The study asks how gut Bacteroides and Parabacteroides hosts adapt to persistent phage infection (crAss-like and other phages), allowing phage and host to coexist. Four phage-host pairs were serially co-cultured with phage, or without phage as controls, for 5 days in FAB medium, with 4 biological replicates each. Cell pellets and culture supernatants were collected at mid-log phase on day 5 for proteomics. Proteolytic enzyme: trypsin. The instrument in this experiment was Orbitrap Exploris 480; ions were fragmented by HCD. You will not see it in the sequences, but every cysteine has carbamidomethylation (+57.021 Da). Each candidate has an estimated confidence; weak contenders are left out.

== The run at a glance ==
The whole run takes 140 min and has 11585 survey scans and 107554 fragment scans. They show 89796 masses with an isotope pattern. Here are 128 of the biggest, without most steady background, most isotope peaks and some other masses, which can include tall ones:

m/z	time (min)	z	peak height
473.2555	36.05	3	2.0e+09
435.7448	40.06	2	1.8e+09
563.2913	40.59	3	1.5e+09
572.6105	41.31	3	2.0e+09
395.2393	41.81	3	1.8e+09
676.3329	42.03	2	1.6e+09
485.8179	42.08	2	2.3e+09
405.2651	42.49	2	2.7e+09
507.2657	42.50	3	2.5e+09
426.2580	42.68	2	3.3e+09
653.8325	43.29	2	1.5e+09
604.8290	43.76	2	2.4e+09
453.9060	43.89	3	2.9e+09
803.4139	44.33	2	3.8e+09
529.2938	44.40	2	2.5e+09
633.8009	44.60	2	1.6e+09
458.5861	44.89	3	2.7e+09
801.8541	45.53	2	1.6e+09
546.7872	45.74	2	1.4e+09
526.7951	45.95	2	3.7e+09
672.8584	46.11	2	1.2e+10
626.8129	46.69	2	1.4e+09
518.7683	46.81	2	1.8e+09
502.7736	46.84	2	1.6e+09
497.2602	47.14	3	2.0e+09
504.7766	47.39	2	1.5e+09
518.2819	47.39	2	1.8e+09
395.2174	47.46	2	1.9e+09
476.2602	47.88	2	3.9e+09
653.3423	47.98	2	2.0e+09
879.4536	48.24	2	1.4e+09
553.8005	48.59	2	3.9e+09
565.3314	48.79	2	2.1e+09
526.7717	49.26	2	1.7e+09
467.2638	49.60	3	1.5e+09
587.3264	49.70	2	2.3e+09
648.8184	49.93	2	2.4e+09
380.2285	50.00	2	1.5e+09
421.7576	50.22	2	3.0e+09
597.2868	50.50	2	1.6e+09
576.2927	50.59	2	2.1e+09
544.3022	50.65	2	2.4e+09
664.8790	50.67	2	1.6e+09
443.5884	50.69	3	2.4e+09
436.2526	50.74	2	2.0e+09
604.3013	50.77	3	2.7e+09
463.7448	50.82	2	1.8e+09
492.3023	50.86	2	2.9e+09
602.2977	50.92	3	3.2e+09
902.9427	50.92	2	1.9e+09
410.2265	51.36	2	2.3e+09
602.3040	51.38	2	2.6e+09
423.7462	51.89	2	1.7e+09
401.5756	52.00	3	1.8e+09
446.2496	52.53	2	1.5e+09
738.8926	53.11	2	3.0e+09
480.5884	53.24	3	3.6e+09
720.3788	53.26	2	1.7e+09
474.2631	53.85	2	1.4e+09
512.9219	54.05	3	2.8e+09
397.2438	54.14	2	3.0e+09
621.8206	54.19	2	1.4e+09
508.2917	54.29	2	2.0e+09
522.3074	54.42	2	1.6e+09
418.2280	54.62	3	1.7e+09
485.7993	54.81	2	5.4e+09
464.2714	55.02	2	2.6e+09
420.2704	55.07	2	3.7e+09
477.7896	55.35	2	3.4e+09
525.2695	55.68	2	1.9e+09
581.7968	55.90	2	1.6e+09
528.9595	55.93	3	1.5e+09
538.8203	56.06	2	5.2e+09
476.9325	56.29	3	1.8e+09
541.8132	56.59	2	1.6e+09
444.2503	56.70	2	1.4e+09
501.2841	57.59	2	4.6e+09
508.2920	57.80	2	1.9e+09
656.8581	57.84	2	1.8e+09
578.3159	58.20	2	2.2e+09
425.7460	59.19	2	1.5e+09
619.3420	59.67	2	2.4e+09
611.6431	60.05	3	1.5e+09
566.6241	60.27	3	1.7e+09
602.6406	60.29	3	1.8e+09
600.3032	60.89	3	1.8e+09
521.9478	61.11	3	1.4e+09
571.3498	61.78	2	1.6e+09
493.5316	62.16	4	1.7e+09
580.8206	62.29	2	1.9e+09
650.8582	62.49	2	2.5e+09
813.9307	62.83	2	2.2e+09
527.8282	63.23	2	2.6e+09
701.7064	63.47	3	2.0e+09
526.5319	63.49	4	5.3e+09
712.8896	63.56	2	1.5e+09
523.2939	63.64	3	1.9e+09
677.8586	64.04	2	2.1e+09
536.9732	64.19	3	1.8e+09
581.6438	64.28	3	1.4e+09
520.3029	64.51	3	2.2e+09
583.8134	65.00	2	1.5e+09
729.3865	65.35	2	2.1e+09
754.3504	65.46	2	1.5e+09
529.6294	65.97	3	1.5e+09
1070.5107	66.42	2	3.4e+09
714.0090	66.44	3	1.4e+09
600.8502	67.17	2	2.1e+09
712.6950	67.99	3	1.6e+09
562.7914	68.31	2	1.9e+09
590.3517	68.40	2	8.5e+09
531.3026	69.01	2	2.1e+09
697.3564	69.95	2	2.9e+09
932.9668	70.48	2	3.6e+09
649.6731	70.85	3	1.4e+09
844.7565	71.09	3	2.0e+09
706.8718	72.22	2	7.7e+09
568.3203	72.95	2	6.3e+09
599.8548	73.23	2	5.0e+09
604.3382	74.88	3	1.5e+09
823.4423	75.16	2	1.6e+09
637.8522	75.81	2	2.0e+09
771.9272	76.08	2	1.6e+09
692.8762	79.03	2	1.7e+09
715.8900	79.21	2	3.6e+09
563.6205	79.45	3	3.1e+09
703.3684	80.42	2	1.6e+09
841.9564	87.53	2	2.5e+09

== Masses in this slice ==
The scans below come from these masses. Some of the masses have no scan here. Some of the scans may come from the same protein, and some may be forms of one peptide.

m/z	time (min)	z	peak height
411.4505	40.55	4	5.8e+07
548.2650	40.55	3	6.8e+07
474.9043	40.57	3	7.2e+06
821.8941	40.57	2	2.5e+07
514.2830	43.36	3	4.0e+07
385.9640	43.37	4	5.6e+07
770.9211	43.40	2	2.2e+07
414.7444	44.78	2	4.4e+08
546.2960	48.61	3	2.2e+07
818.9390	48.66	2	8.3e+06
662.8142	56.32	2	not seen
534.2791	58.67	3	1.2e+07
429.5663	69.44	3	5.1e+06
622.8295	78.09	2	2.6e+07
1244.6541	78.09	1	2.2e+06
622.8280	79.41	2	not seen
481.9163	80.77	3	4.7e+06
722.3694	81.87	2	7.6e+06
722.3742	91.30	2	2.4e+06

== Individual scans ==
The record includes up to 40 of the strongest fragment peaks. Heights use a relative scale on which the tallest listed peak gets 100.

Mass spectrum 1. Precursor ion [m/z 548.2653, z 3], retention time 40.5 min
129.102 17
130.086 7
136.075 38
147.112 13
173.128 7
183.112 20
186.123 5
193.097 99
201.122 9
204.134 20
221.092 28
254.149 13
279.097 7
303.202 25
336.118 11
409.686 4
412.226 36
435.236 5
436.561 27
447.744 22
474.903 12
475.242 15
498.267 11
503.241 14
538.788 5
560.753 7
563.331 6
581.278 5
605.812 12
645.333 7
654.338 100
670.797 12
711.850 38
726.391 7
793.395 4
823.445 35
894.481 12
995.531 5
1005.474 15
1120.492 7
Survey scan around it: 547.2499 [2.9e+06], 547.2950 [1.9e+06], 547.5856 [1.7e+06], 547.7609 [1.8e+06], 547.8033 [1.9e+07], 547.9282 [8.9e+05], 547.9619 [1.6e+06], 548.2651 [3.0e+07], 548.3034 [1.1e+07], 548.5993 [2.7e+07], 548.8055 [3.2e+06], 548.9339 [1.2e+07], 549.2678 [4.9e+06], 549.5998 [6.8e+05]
Fragment matches:
| m/z | ion |
|---|---|
| 129.102 | y1-H2O |
| 130.086 | y1-NH3 |
| 136.075 | Imm-Y |
| 147.112 | y1 |
| 186.123 | y2-H2O |
| 193.097 | a2 |
| 204.134 | y2 |
| 221.092 | b2 |
| 279.097 | int. YD |
| 303.202 | y3 |
| 336.118 | b3 |
| 436.561 | y12+++ |
| 474.903 | y13+++ |
| 475.242 | y13+++ isotope |
| 605.812 | y11++ |
| 645.333 | y12-H2O++ |
| 654.338 | y12++ |
| 670.797 | b12++ |
| 711.850 | y13++ |
Putative peptide: GYDPDHERVVGDVGK
Assignment confidence: 0.99
Likely interfering peptide: VTAPYKYPR, 2+, precursor 547.80. Ions: b2 201.122, y3 435.236, y4 563.331, y5 726.391, y6 823.445, y7 894.481, y8 995.531

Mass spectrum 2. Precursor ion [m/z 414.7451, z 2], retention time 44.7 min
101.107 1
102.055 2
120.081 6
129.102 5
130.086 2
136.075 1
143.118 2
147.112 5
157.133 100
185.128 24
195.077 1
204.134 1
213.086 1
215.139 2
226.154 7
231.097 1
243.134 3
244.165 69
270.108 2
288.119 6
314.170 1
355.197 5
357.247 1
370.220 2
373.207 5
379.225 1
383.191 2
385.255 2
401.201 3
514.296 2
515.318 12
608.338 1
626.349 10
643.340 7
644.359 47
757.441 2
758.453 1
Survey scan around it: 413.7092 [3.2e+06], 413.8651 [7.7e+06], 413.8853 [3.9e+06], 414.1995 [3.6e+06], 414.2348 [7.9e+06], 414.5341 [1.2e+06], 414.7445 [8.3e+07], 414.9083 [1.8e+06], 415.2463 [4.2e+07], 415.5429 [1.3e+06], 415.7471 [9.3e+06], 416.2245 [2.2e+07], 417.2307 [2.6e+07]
Fragment matches:
| m/z | ion |
|---|---|
| 101.107 | Imm-K |
| 102.055 | Imm-E |
| 129.102 | y1-H2O |
| 130.086 | y1-NH3 |
| 147.112 | y1 |
| 157.133 | a2 |
| 185.128 | b2 |
| 213.086 | int. ET-H2O |
| 215.139 | int. IE-CO |
| 226.154 | y2-H2O |
| 231.097 | int. ET |
| 243.134 | int. IE |
| 244.165 | y2 |
| 270.108 | int. ETG-H2O |
| 288.119 | int. ETG |
| 314.170 | b3 |
| 357.247 | y3 |
| 370.220 | y7-H2O++ |
| 379.225 | y7++ |
| 401.201 | int. IETG |
| 515.318 | y5 |
| 626.349 | y6-H2O |
| 644.359 | y6 |
| 757.441 | y7 |
Putative peptide: AIETGIPK
Assignment confidence: 0.75
Other candidates: AIETGLPK (0.20)
Mass alone cannot separate the I and L versions.

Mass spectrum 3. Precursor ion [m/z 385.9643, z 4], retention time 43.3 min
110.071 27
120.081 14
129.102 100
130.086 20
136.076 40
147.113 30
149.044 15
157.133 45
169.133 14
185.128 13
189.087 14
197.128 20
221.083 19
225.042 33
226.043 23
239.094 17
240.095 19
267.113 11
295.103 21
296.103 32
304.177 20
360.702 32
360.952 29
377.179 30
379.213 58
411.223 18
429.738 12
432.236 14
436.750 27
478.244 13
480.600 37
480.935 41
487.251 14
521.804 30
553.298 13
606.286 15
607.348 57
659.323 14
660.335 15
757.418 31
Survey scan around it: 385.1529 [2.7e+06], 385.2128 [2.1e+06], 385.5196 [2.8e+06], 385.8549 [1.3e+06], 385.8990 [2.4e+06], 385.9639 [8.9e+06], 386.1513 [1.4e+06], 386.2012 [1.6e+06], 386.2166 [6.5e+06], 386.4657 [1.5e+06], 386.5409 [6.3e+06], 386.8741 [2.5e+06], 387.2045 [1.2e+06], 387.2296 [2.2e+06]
Fragment matches:
| m/z | ion |
|---|---|
| 110.071 | Imm-H |
| 129.102 | y1-H2O |
| 130.086 | y1-NH3 |
| 136.076 | Imm-Y |
| 147.113 | y1 |
| 304.177 | y5++ |
| 360.702 | y12++++ |
| 360.952 | y12++++ isotope |
| 411.223 | y3 |
| 480.600 | y12+++ |
| 480.935 | y12+++ isotope |
| 606.286 | int. PEHIE |
| 607.348 | y5 |
Putative peptide: TPEHIEVKPVYTK
Assignment confidence: 0.90

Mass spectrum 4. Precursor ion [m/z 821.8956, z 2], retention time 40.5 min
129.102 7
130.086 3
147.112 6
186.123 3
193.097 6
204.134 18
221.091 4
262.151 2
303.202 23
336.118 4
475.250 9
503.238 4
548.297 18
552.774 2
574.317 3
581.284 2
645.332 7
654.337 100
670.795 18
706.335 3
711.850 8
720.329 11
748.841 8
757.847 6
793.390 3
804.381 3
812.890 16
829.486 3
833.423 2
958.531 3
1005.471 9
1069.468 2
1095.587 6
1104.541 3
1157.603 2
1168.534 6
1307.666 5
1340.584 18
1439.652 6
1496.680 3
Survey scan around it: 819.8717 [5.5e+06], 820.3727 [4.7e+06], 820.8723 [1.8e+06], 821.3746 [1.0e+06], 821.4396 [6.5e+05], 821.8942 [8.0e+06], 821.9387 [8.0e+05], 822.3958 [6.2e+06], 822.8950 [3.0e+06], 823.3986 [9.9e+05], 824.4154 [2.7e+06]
The same neutral mass as scan 1, at another charge and at about the same time. Shared peaks include that scan's b2, b3, b12++, y1, y2, y3, y12++ and y13++.
Fragment matches:
| m/z | ion |
|---|---|
| 129.102 | y1-H2O |
| 130.086 | y1-NH3 |
| 147.112 | y1 |
| 186.123 | y2-H2O |
| 193.097 | a2 |
| 204.134 | y2 |
| 221.091 | b2 |
| 303.202 | y3 |
| 336.118 | b3 |
| 475.250 | y5 |
| 548.297 | y10++ |
| 574.317 | y6 |
| 645.332 | y12-H2O++ |
| 654.337 | y12++ |
| 670.795 | b12++ |
| 711.850 | y13++ |
| 720.329 | b13++ |
| 748.841 | b14++ |
| 812.890 | precursor-H2O++ |
| 829.486 | y8 |
| 958.531 | y9 |
| 1069.468 | b9 |
| 1095.587 | y10 |
| 1168.534 | b10 |
| 1307.666 | y12 |
| 1340.584 | b12 |
| 1439.652 | b13 |
| 1496.680 | b14 |
Putative peptide: GYDPDHERVVGDVGK
Assignment confidence: 0.99

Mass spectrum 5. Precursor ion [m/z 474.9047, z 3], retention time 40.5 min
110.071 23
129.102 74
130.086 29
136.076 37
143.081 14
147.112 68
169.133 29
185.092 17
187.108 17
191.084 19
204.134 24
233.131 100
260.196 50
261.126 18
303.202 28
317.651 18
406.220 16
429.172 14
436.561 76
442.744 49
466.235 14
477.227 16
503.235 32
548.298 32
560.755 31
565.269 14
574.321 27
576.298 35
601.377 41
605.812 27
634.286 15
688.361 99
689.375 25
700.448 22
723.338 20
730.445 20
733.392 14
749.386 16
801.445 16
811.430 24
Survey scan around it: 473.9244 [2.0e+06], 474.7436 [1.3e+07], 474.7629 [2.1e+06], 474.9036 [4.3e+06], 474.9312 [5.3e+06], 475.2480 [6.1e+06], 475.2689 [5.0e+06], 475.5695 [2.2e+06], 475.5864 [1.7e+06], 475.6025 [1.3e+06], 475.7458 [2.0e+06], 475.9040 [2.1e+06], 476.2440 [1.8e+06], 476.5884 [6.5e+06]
Compared with scan 1, the neutral mass is about 220.08 Da lighter. The two peak together, so the shorter may have broken off the longer in the ion source. Shared peaks include that scan's y1, y2, y3, y11++ and y12+++. Moved by the same mass, divided by the ion's charge: scan 1's b12++ to 560.755 (b10++ here).
Fragment matches:
| m/z | ion |
|---|---|
| 110.071 | Imm-H |
| 129.102 | y1-H2O |
| 130.086 | y1-NH3 |
| 147.112 | y1 |
| 185.092 | a2 |
| 187.108 | y2-NH3 |
| 204.134 | y2 |
| 303.202 | y3 |
| 436.561 | y12+++ |
| 548.298 | y10++ |
| 560.755 | b10++ |
| 574.321 | y6 |
| 605.812 | y11++ |
Putative peptide: DPDHERVVGDVGK
Assignment confidence: 0.99

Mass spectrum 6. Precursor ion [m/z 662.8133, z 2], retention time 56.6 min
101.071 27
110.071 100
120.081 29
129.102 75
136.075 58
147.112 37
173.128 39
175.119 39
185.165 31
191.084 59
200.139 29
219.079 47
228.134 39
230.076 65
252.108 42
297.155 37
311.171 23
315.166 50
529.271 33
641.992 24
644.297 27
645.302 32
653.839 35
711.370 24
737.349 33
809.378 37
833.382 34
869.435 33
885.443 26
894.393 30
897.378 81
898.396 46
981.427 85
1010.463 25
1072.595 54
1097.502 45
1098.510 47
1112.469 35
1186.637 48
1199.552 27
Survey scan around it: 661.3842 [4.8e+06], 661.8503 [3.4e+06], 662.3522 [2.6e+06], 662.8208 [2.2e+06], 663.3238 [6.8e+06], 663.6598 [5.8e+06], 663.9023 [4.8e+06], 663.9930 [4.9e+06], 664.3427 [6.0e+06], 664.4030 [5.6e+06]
Fragment matches:
| m/z | ion |
|---|---|
| 101.071 | a2 |
| 129.102 | y1-H2O |
| 147.112 | y1 |
| 200.139 | a3 |
| 228.134 | b3 |
| 297.155 | b4-H2O |
| 315.166 | b4 |
| 737.349 | y6 |
| 833.382 | y7-CH4SO |
| 897.378 | y7 |
| 1010.463 | y8 |
| 1097.502 | y9 |
Putative peptide: AGVSICSLENM[+15.9949]K
Assignment confidence: 0.90
Likely interfering peptide: M[+15.9949]ATIDKLTNDGTYSNLSK, 3+, precursor 663.32. Ions: b2 219.079, y6 711.370, y8 869.435, y10 1098.510, y11 1199.552

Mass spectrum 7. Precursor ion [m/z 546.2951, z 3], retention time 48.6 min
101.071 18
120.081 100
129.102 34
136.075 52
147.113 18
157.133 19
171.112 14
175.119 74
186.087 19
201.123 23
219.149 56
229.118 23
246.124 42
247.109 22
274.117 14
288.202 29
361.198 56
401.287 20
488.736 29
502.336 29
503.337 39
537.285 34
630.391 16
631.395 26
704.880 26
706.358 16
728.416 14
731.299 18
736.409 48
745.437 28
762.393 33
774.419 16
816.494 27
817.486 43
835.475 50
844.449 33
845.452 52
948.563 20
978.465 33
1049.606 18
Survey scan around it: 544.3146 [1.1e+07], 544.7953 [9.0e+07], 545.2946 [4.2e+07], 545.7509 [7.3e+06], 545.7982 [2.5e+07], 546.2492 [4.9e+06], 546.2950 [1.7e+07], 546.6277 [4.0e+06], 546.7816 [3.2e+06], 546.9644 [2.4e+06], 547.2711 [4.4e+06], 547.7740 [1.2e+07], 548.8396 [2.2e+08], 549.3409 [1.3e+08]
Fragment matches:
| m/z | ion |
|---|---|
| 101.071 | Imm-Q |
| 136.075 | Imm-Y |
| 175.119 | y1 |
| 201.123 | a2 |
| 229.118 | b2 |
| 704.880 | y13++ |
| 736.409 | y6 |
| 762.393 | y14++ |
| 835.475 | y7 |
| 948.563 | y8 |
| 1049.606 | y9 |
Putative peptide: IDSGSQTIVGVNKYR
Assignment confidence: 0.99

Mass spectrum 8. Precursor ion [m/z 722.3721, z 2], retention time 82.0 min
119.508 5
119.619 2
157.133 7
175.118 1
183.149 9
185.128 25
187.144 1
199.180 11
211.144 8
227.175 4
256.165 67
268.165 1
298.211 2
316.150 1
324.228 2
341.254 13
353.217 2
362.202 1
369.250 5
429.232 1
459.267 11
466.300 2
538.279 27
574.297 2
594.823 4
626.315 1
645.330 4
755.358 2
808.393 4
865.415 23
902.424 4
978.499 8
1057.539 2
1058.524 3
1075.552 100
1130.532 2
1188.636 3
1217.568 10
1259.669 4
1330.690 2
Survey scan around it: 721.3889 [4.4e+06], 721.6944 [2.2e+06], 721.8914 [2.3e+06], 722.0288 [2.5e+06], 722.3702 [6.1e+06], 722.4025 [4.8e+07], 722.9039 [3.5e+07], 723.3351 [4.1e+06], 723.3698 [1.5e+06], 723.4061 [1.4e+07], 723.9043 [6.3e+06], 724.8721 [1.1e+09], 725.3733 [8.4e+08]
Fragment matches:
| m/z | ion |
|---|---|
| 199.180 | a2 |
| 227.175 | b2 |
| 362.202 | y3 |
| 429.232 | b4 |
| 626.315 | y5 |
| 755.358 | y6 |
| 902.424 | y7 |
| 1130.532 | y9 |
| 1217.568 | y10 |
Putative peptide: IISDIFEYTSQK
Assignment confidence: 0.90
Likely interfering peptide: IAAIPIGYADGLNR, 2+, precursor 722.40. Ions: y1 175.118, b2 185.128, b3 256.165, b4 369.250, y4 459.267, b5 466.300, y5 574.297, y6 645.330, y7 808.393, y8 865.415, y9 978.499, y10 1075.552, y11 1188.636, y12 1259.669

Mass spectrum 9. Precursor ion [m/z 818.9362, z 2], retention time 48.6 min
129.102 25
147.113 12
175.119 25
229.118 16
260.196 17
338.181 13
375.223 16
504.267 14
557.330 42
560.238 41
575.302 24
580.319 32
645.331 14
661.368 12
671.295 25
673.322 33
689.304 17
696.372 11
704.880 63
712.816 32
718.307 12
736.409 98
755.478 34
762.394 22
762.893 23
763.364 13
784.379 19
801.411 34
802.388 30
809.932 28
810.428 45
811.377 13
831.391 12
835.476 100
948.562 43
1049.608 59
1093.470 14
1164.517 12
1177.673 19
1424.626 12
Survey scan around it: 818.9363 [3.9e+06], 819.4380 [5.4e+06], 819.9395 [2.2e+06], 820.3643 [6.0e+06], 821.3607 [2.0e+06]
The same neutral mass as scan 7, at another charge and at about the same time. The peaks in common include scan 7's b2, y1, y6, y7, y8, y9, y13++ and y14++.
Fragment matches:
| m/z | ion |
|---|---|
| 175.119 | y1 |
| 229.118 | b2 |
| 338.181 | y2 |
| 580.319 | y4 |
| 661.368 | y12++ |
| 671.295 | b7-H2O |
| 689.304 | b7 |
| 696.372 | y13-NH3++ |
| 704.880 | y13++ |
| 736.409 | y6 |
| 762.394 | y14++ |
| 762.893 | y14++ isotope |
| 784.379 | b8-H2O |
| 802.388 | b8 |
| 809.932 | precursor-H2O++ |
| 810.428 | precursor-NH3++ |
| 835.476 | y7 |
| 948.562 | y8 |
| 1049.608 | y9 |
| 1177.673 | y10 |
Putative peptide: IDSGSQTIVGVNKYR
Assignment confidence: 0.99

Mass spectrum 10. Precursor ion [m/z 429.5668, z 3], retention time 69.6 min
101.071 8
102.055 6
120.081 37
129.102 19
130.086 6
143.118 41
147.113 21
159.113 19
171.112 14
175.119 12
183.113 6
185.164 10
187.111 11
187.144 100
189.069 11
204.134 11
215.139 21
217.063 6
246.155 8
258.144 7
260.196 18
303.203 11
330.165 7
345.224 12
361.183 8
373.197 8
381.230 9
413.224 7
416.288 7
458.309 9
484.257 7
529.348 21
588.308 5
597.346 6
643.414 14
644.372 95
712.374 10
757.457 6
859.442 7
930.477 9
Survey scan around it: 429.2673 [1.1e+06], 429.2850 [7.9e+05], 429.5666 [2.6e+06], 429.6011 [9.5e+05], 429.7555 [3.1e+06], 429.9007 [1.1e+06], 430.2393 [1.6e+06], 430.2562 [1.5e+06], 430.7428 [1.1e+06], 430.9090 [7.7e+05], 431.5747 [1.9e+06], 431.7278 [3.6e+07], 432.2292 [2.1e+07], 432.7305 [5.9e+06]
Fragment matches:
| m/z | ion |
|---|---|
| 120.081 | Imm-F |
| 143.118 | a2 |
| 171.112 | b2 |
| 175.119 | y1 |
| 258.144 | b3 |
| 413.224 | y3 |
| 484.257 | y4 |
| 597.346 | y5 |
| 712.374 | y6 |
| 859.442 | y7 |
| 930.477 | y8 |
Putative peptide: GLSVAFDLATHR
Assignment confidence: 0.99
Likely interfering peptide: TLDALGLR, 2+, precursor 429.76. Ions: b2 215.139, b3 330.165, y3 345.224, y4 458.309, y5 529.348, y6 644.372, y7 757.457

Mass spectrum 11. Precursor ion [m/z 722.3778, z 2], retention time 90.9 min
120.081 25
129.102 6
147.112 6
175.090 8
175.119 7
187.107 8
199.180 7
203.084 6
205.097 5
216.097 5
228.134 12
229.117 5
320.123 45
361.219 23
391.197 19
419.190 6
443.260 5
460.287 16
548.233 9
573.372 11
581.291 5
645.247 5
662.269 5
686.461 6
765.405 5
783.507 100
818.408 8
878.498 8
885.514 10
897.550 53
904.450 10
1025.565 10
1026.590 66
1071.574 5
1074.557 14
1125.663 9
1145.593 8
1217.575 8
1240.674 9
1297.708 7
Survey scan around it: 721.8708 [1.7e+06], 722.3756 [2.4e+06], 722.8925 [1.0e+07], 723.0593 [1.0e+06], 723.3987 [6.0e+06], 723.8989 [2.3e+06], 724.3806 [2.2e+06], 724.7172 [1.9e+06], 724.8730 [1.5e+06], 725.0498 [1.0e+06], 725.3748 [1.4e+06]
Fragment matches:
| m/z | ion |
|---|---|
| 120.081 | Imm-F |
| 175.119 | y1 |
| 228.134 | b3 |
| 904.450 | y8 |
| 1074.557 | y10 |
| 1145.593 | y11 |
Putative peptide: AGVAAGIDIDAFAPR
Assignment confidence: 0.90

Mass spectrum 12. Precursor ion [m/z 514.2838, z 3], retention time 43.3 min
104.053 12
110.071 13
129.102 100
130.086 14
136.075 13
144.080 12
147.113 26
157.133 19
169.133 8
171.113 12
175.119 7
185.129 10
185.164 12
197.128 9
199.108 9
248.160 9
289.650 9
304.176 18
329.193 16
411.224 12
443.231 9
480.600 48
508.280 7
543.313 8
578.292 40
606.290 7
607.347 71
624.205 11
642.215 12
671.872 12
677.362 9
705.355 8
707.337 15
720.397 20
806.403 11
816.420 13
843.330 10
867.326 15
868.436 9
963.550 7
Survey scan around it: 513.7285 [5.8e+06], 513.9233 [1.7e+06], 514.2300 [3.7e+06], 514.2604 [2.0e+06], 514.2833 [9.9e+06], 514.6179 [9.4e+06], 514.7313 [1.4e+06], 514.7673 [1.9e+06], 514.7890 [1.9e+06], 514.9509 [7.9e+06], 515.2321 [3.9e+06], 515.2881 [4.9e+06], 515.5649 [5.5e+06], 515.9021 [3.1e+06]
The same neutral mass as scan 3, at another charge and at about the same time. Recurring here: scan 3's y1, y3, y5, y5++ and y12+++.
Fragment matches:
| m/z | ion |
|---|---|
| 110.071 | Imm-H |
| 129.102 | y1-H2O |
| 130.086 | y1-NH3 |
| 136.075 | Imm-Y |
| 147.113 | y1 |
| 169.133 | int. PV-CO |
| 171.113 | a2 |
| 197.128 | int. PV |
| 199.108 | b2 |
| 248.160 | y2 |
| 289.650 | b5++ |
| 304.176 | y5++ |
| 411.224 | y3 |
| 480.600 | y12+++ |
| 508.280 | precursor-H2O+++ |
| 578.292 | b5 |
| 606.290 | int. PEHIE |
| 607.347 | y5 |
| 671.872 | y11++ |
| 705.355 | int. PEHIEV |
| 707.337 | b6 |
| 720.397 | y12++ |
| 806.403 | b7 |
| 963.550 | y8 |
Putative peptide: TPEHIEVKPVYTK
Assignment confidence: 0.99

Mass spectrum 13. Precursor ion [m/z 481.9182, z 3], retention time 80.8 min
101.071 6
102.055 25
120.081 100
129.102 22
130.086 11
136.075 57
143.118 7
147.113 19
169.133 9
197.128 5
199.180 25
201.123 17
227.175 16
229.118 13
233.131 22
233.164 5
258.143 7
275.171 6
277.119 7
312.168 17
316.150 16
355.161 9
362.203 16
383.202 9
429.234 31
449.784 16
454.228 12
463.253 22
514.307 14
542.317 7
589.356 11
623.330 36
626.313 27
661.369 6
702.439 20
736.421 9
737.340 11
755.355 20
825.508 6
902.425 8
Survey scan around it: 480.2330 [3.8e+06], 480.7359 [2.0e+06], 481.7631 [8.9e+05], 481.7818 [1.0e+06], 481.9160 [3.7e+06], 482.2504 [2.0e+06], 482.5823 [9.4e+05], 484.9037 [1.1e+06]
The same neutral mass as scan 8, at another charge. Shared peaks include that scan's b2, b4, y3, y5, y6 and y7.
Fragment matches:
| m/z | ion |
|---|---|
| 101.071 | Imm-Q |
| 102.055 | Imm-E |
| 120.081 | Imm-F |
| 129.102 | y1-H2O |
| 130.086 | y1-NH3 |
| 136.075 | Imm-Y |
| 147.113 | y1 |
| 199.180 | a2 |
| 201.123 | int. IS |
| 227.175 | b2 |
| 229.118 | int. DI |
| 258.143 | y2-NH3 |
| 275.171 | y2 |
| 277.119 | int. FE |
| 316.150 | int. ISD |
| 362.203 | y3 |
| 429.234 | b4 |
| 463.253 | y4 |
| 542.317 | b5 |
| 626.313 | y5 |
| 737.340 | y6-H2O |
| 755.355 | y6 |
| 902.425 | y7 |
Putative peptide: IISDIFEYTSQK
Assignment confidence: 0.99

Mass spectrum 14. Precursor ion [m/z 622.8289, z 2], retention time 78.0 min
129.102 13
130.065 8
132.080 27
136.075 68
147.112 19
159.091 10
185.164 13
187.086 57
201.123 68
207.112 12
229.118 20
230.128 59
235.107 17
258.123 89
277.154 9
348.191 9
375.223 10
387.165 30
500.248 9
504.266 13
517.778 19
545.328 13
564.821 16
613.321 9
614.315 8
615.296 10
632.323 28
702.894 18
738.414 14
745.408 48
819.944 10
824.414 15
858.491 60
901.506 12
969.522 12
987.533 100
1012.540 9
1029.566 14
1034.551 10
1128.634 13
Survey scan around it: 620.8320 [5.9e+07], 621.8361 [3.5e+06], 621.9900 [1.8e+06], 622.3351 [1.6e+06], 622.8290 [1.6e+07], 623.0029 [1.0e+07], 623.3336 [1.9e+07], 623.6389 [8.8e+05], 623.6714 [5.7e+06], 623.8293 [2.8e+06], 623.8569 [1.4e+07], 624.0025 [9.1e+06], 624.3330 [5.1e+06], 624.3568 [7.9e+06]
Fragment matches:
| m/z | ion |
|---|---|
| 129.102 | y1-H2O |
| 147.112 | y1 |
| 159.091 | Imm-W |
| 230.128 | a2 |
| 258.123 | b2 |
| 375.223 | y3 |
| 387.165 | b3 |
| 500.248 | b4 |
| 504.266 | y4 |
| 614.315 | precursor-NH3++ |
| 615.296 | y5-NH3 |
| 632.323 | y5 |
| 745.408 | y6 |
| 858.491 | y7 |
| 987.533 | y8 |
Putative peptide: AWELIQEVEK
Assignment confidence: 0.99
Likely interfering peptide: DLYAYLVQNNKPTSLK, 3+, precursor 623.00. Ions: b2 229.118, y5 545.328, y8 901.506, y9 1029.566, y10 1128.634

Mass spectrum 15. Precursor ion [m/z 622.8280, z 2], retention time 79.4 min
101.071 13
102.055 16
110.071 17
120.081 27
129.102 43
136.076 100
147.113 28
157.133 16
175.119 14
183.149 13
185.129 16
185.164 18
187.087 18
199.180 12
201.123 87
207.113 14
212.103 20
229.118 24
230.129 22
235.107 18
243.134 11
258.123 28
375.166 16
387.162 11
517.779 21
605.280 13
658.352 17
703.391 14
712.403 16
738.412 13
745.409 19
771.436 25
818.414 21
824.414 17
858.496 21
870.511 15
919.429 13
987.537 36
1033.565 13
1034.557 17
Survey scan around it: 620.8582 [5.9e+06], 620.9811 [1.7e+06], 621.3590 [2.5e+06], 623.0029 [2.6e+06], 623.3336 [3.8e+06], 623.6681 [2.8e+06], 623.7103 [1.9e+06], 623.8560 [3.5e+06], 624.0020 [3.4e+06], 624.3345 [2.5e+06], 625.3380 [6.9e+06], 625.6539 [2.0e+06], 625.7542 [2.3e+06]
The same precursor as scan 14. The peaks in common include scan 14's b2, b3, y1, y6, y7 and y8.
Fragment matches:
| m/z | ion |
|---|---|
| 101.071 | Imm-Q |
| 102.055 | Imm-E |
| 129.102 | y1-H2O |
| 147.113 | y1 |
| 230.129 | a2 |
| 258.123 | b2 |
| 387.162 | b3 |
| 745.409 | y6 |
| 858.496 | y7 |
| 987.537 | y8 |
Putative peptide: AWELIQEVEK
Assignment confidence: 0.90

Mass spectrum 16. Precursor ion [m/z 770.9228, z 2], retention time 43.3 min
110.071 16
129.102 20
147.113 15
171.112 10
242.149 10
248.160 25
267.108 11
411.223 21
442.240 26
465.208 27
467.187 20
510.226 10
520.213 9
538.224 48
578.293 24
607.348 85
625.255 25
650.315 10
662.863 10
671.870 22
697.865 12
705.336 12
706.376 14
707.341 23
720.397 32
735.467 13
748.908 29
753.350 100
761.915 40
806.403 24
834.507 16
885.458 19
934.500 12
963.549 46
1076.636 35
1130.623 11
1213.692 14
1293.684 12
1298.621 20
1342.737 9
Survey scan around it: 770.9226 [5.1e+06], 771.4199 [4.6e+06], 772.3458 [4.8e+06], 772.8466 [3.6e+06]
The same neutral mass as scan 12, in a different charge state and at about the same time. The peaks in common include that scan's b7, y1, y2, y3, y5, y8, y11++ and y12++.
Fragment matches:
| m/z | ion |
|---|---|
| 110.071 | Imm-H |
| 129.102 | y1-H2O |
| 147.113 | y1 |
| 171.112 | a2 |
| 248.160 | y2 |
| 267.108 | int. EH |
| 411.223 | y3 |
| 465.208 | b4 |
| 578.293 | b5 |
| 607.348 | y5 |
| 662.863 | y11-H2O++ |
| 671.870 | y11++ |
| 697.865 | b12++ |
| 707.341 | b6 |
| 720.397 | y12++ |
| 761.915 | precursor-H2O++ |
| 806.403 | b7 |
| 834.507 | y7 |
| 934.500 | b8 |
| 963.549 | y8 |
| 1076.636 | y9 |
| 1130.623 | b10 |
| 1213.692 | y10 |
| 1293.684 | b11 |
| 1342.737 | y11 |
Putative peptide: TPEHIEVKPVYTK
Assignment confidence: 0.99

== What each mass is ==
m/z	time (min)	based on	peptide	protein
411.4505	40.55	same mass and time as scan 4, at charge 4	GYDPDHERVVGDVGK	methylmalonyl-CoA mutase (A0A3E4I5R5)
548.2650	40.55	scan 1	GYDPDHERVVGDVGK	methylmalonyl-CoA mutase (A0A3E4I5R5)
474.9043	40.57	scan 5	DPDHERVVGDVGK	methylmalonyl-CoA mutase (A0A3E4I5R5)
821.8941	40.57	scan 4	GYDPDHERVVGDVGK	methylmalonyl-CoA mutase (A0A3E4I5R5)
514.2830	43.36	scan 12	TPEHIEVKPVYTK	methylmalonyl-CoA mutase (A0A3E4I5R5)
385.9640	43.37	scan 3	TPEHIEVKPVYTK	methylmalonyl-CoA mutase (A0A3E4I5R5)
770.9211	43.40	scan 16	TPEHIEVKPVYTK	methylmalonyl-CoA mutase (A0A3E4I5R5)
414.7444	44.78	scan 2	AIETGIPK (I or L uncertain)	methylmalonyl-CoA mutase (A0A3E4I5R5)
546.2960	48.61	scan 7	IDSGSQTIVGVNKYR	methylmalonyl-CoA mutase (A0A3E4I5R5)
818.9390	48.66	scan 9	IDSGSQTIVGVNKYR	methylmalonyl-CoA mutase (A0A3E4I5R5)
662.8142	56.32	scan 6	AGVSICSLENM[+15.9949]K	methylmalonyl-CoA mutase (A0A3E4I5R5)
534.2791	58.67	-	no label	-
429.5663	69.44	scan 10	GLSVAFDLATHR	methylmalonyl-CoA mutase (A0A3E4I5R5)
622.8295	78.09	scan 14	AWELIQEVEK	methylmalonyl-CoA mutase (A0A3E4I5R5)
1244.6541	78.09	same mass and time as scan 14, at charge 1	AWELIQEVEK	methylmalonyl-CoA mutase (A0A3E4I5R5)
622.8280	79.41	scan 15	AWELIQEVEK	methylmalonyl-CoA mutase (A0A3E4I5R5)
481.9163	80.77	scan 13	IISDIFEYTSQK	methylmalonyl-CoA mutase (A0A3E4I5R5)
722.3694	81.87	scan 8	IISDIFEYTSQK	methylmalonyl-CoA mutase (A0A3E4I5R5)
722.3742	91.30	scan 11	AGVAAGIDIDAFAPR	methylmalonyl-CoA mutase (A0A3E4I5R5)

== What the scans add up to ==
- Scans 1, 2, 3, 4, 5, 6, 7, 8, 9, 10, 11, 12, 13, 14, 15 and 16: 10 peptides of methylmalonyl-CoA mutase (DWX27_18860, A0A3E4I5R5, Bacteroides intestinalis). These scans cover residues 34-46, 106-144, 214-225, 263-277, 414-423, 430-437 and 451-465 of its 715 residues.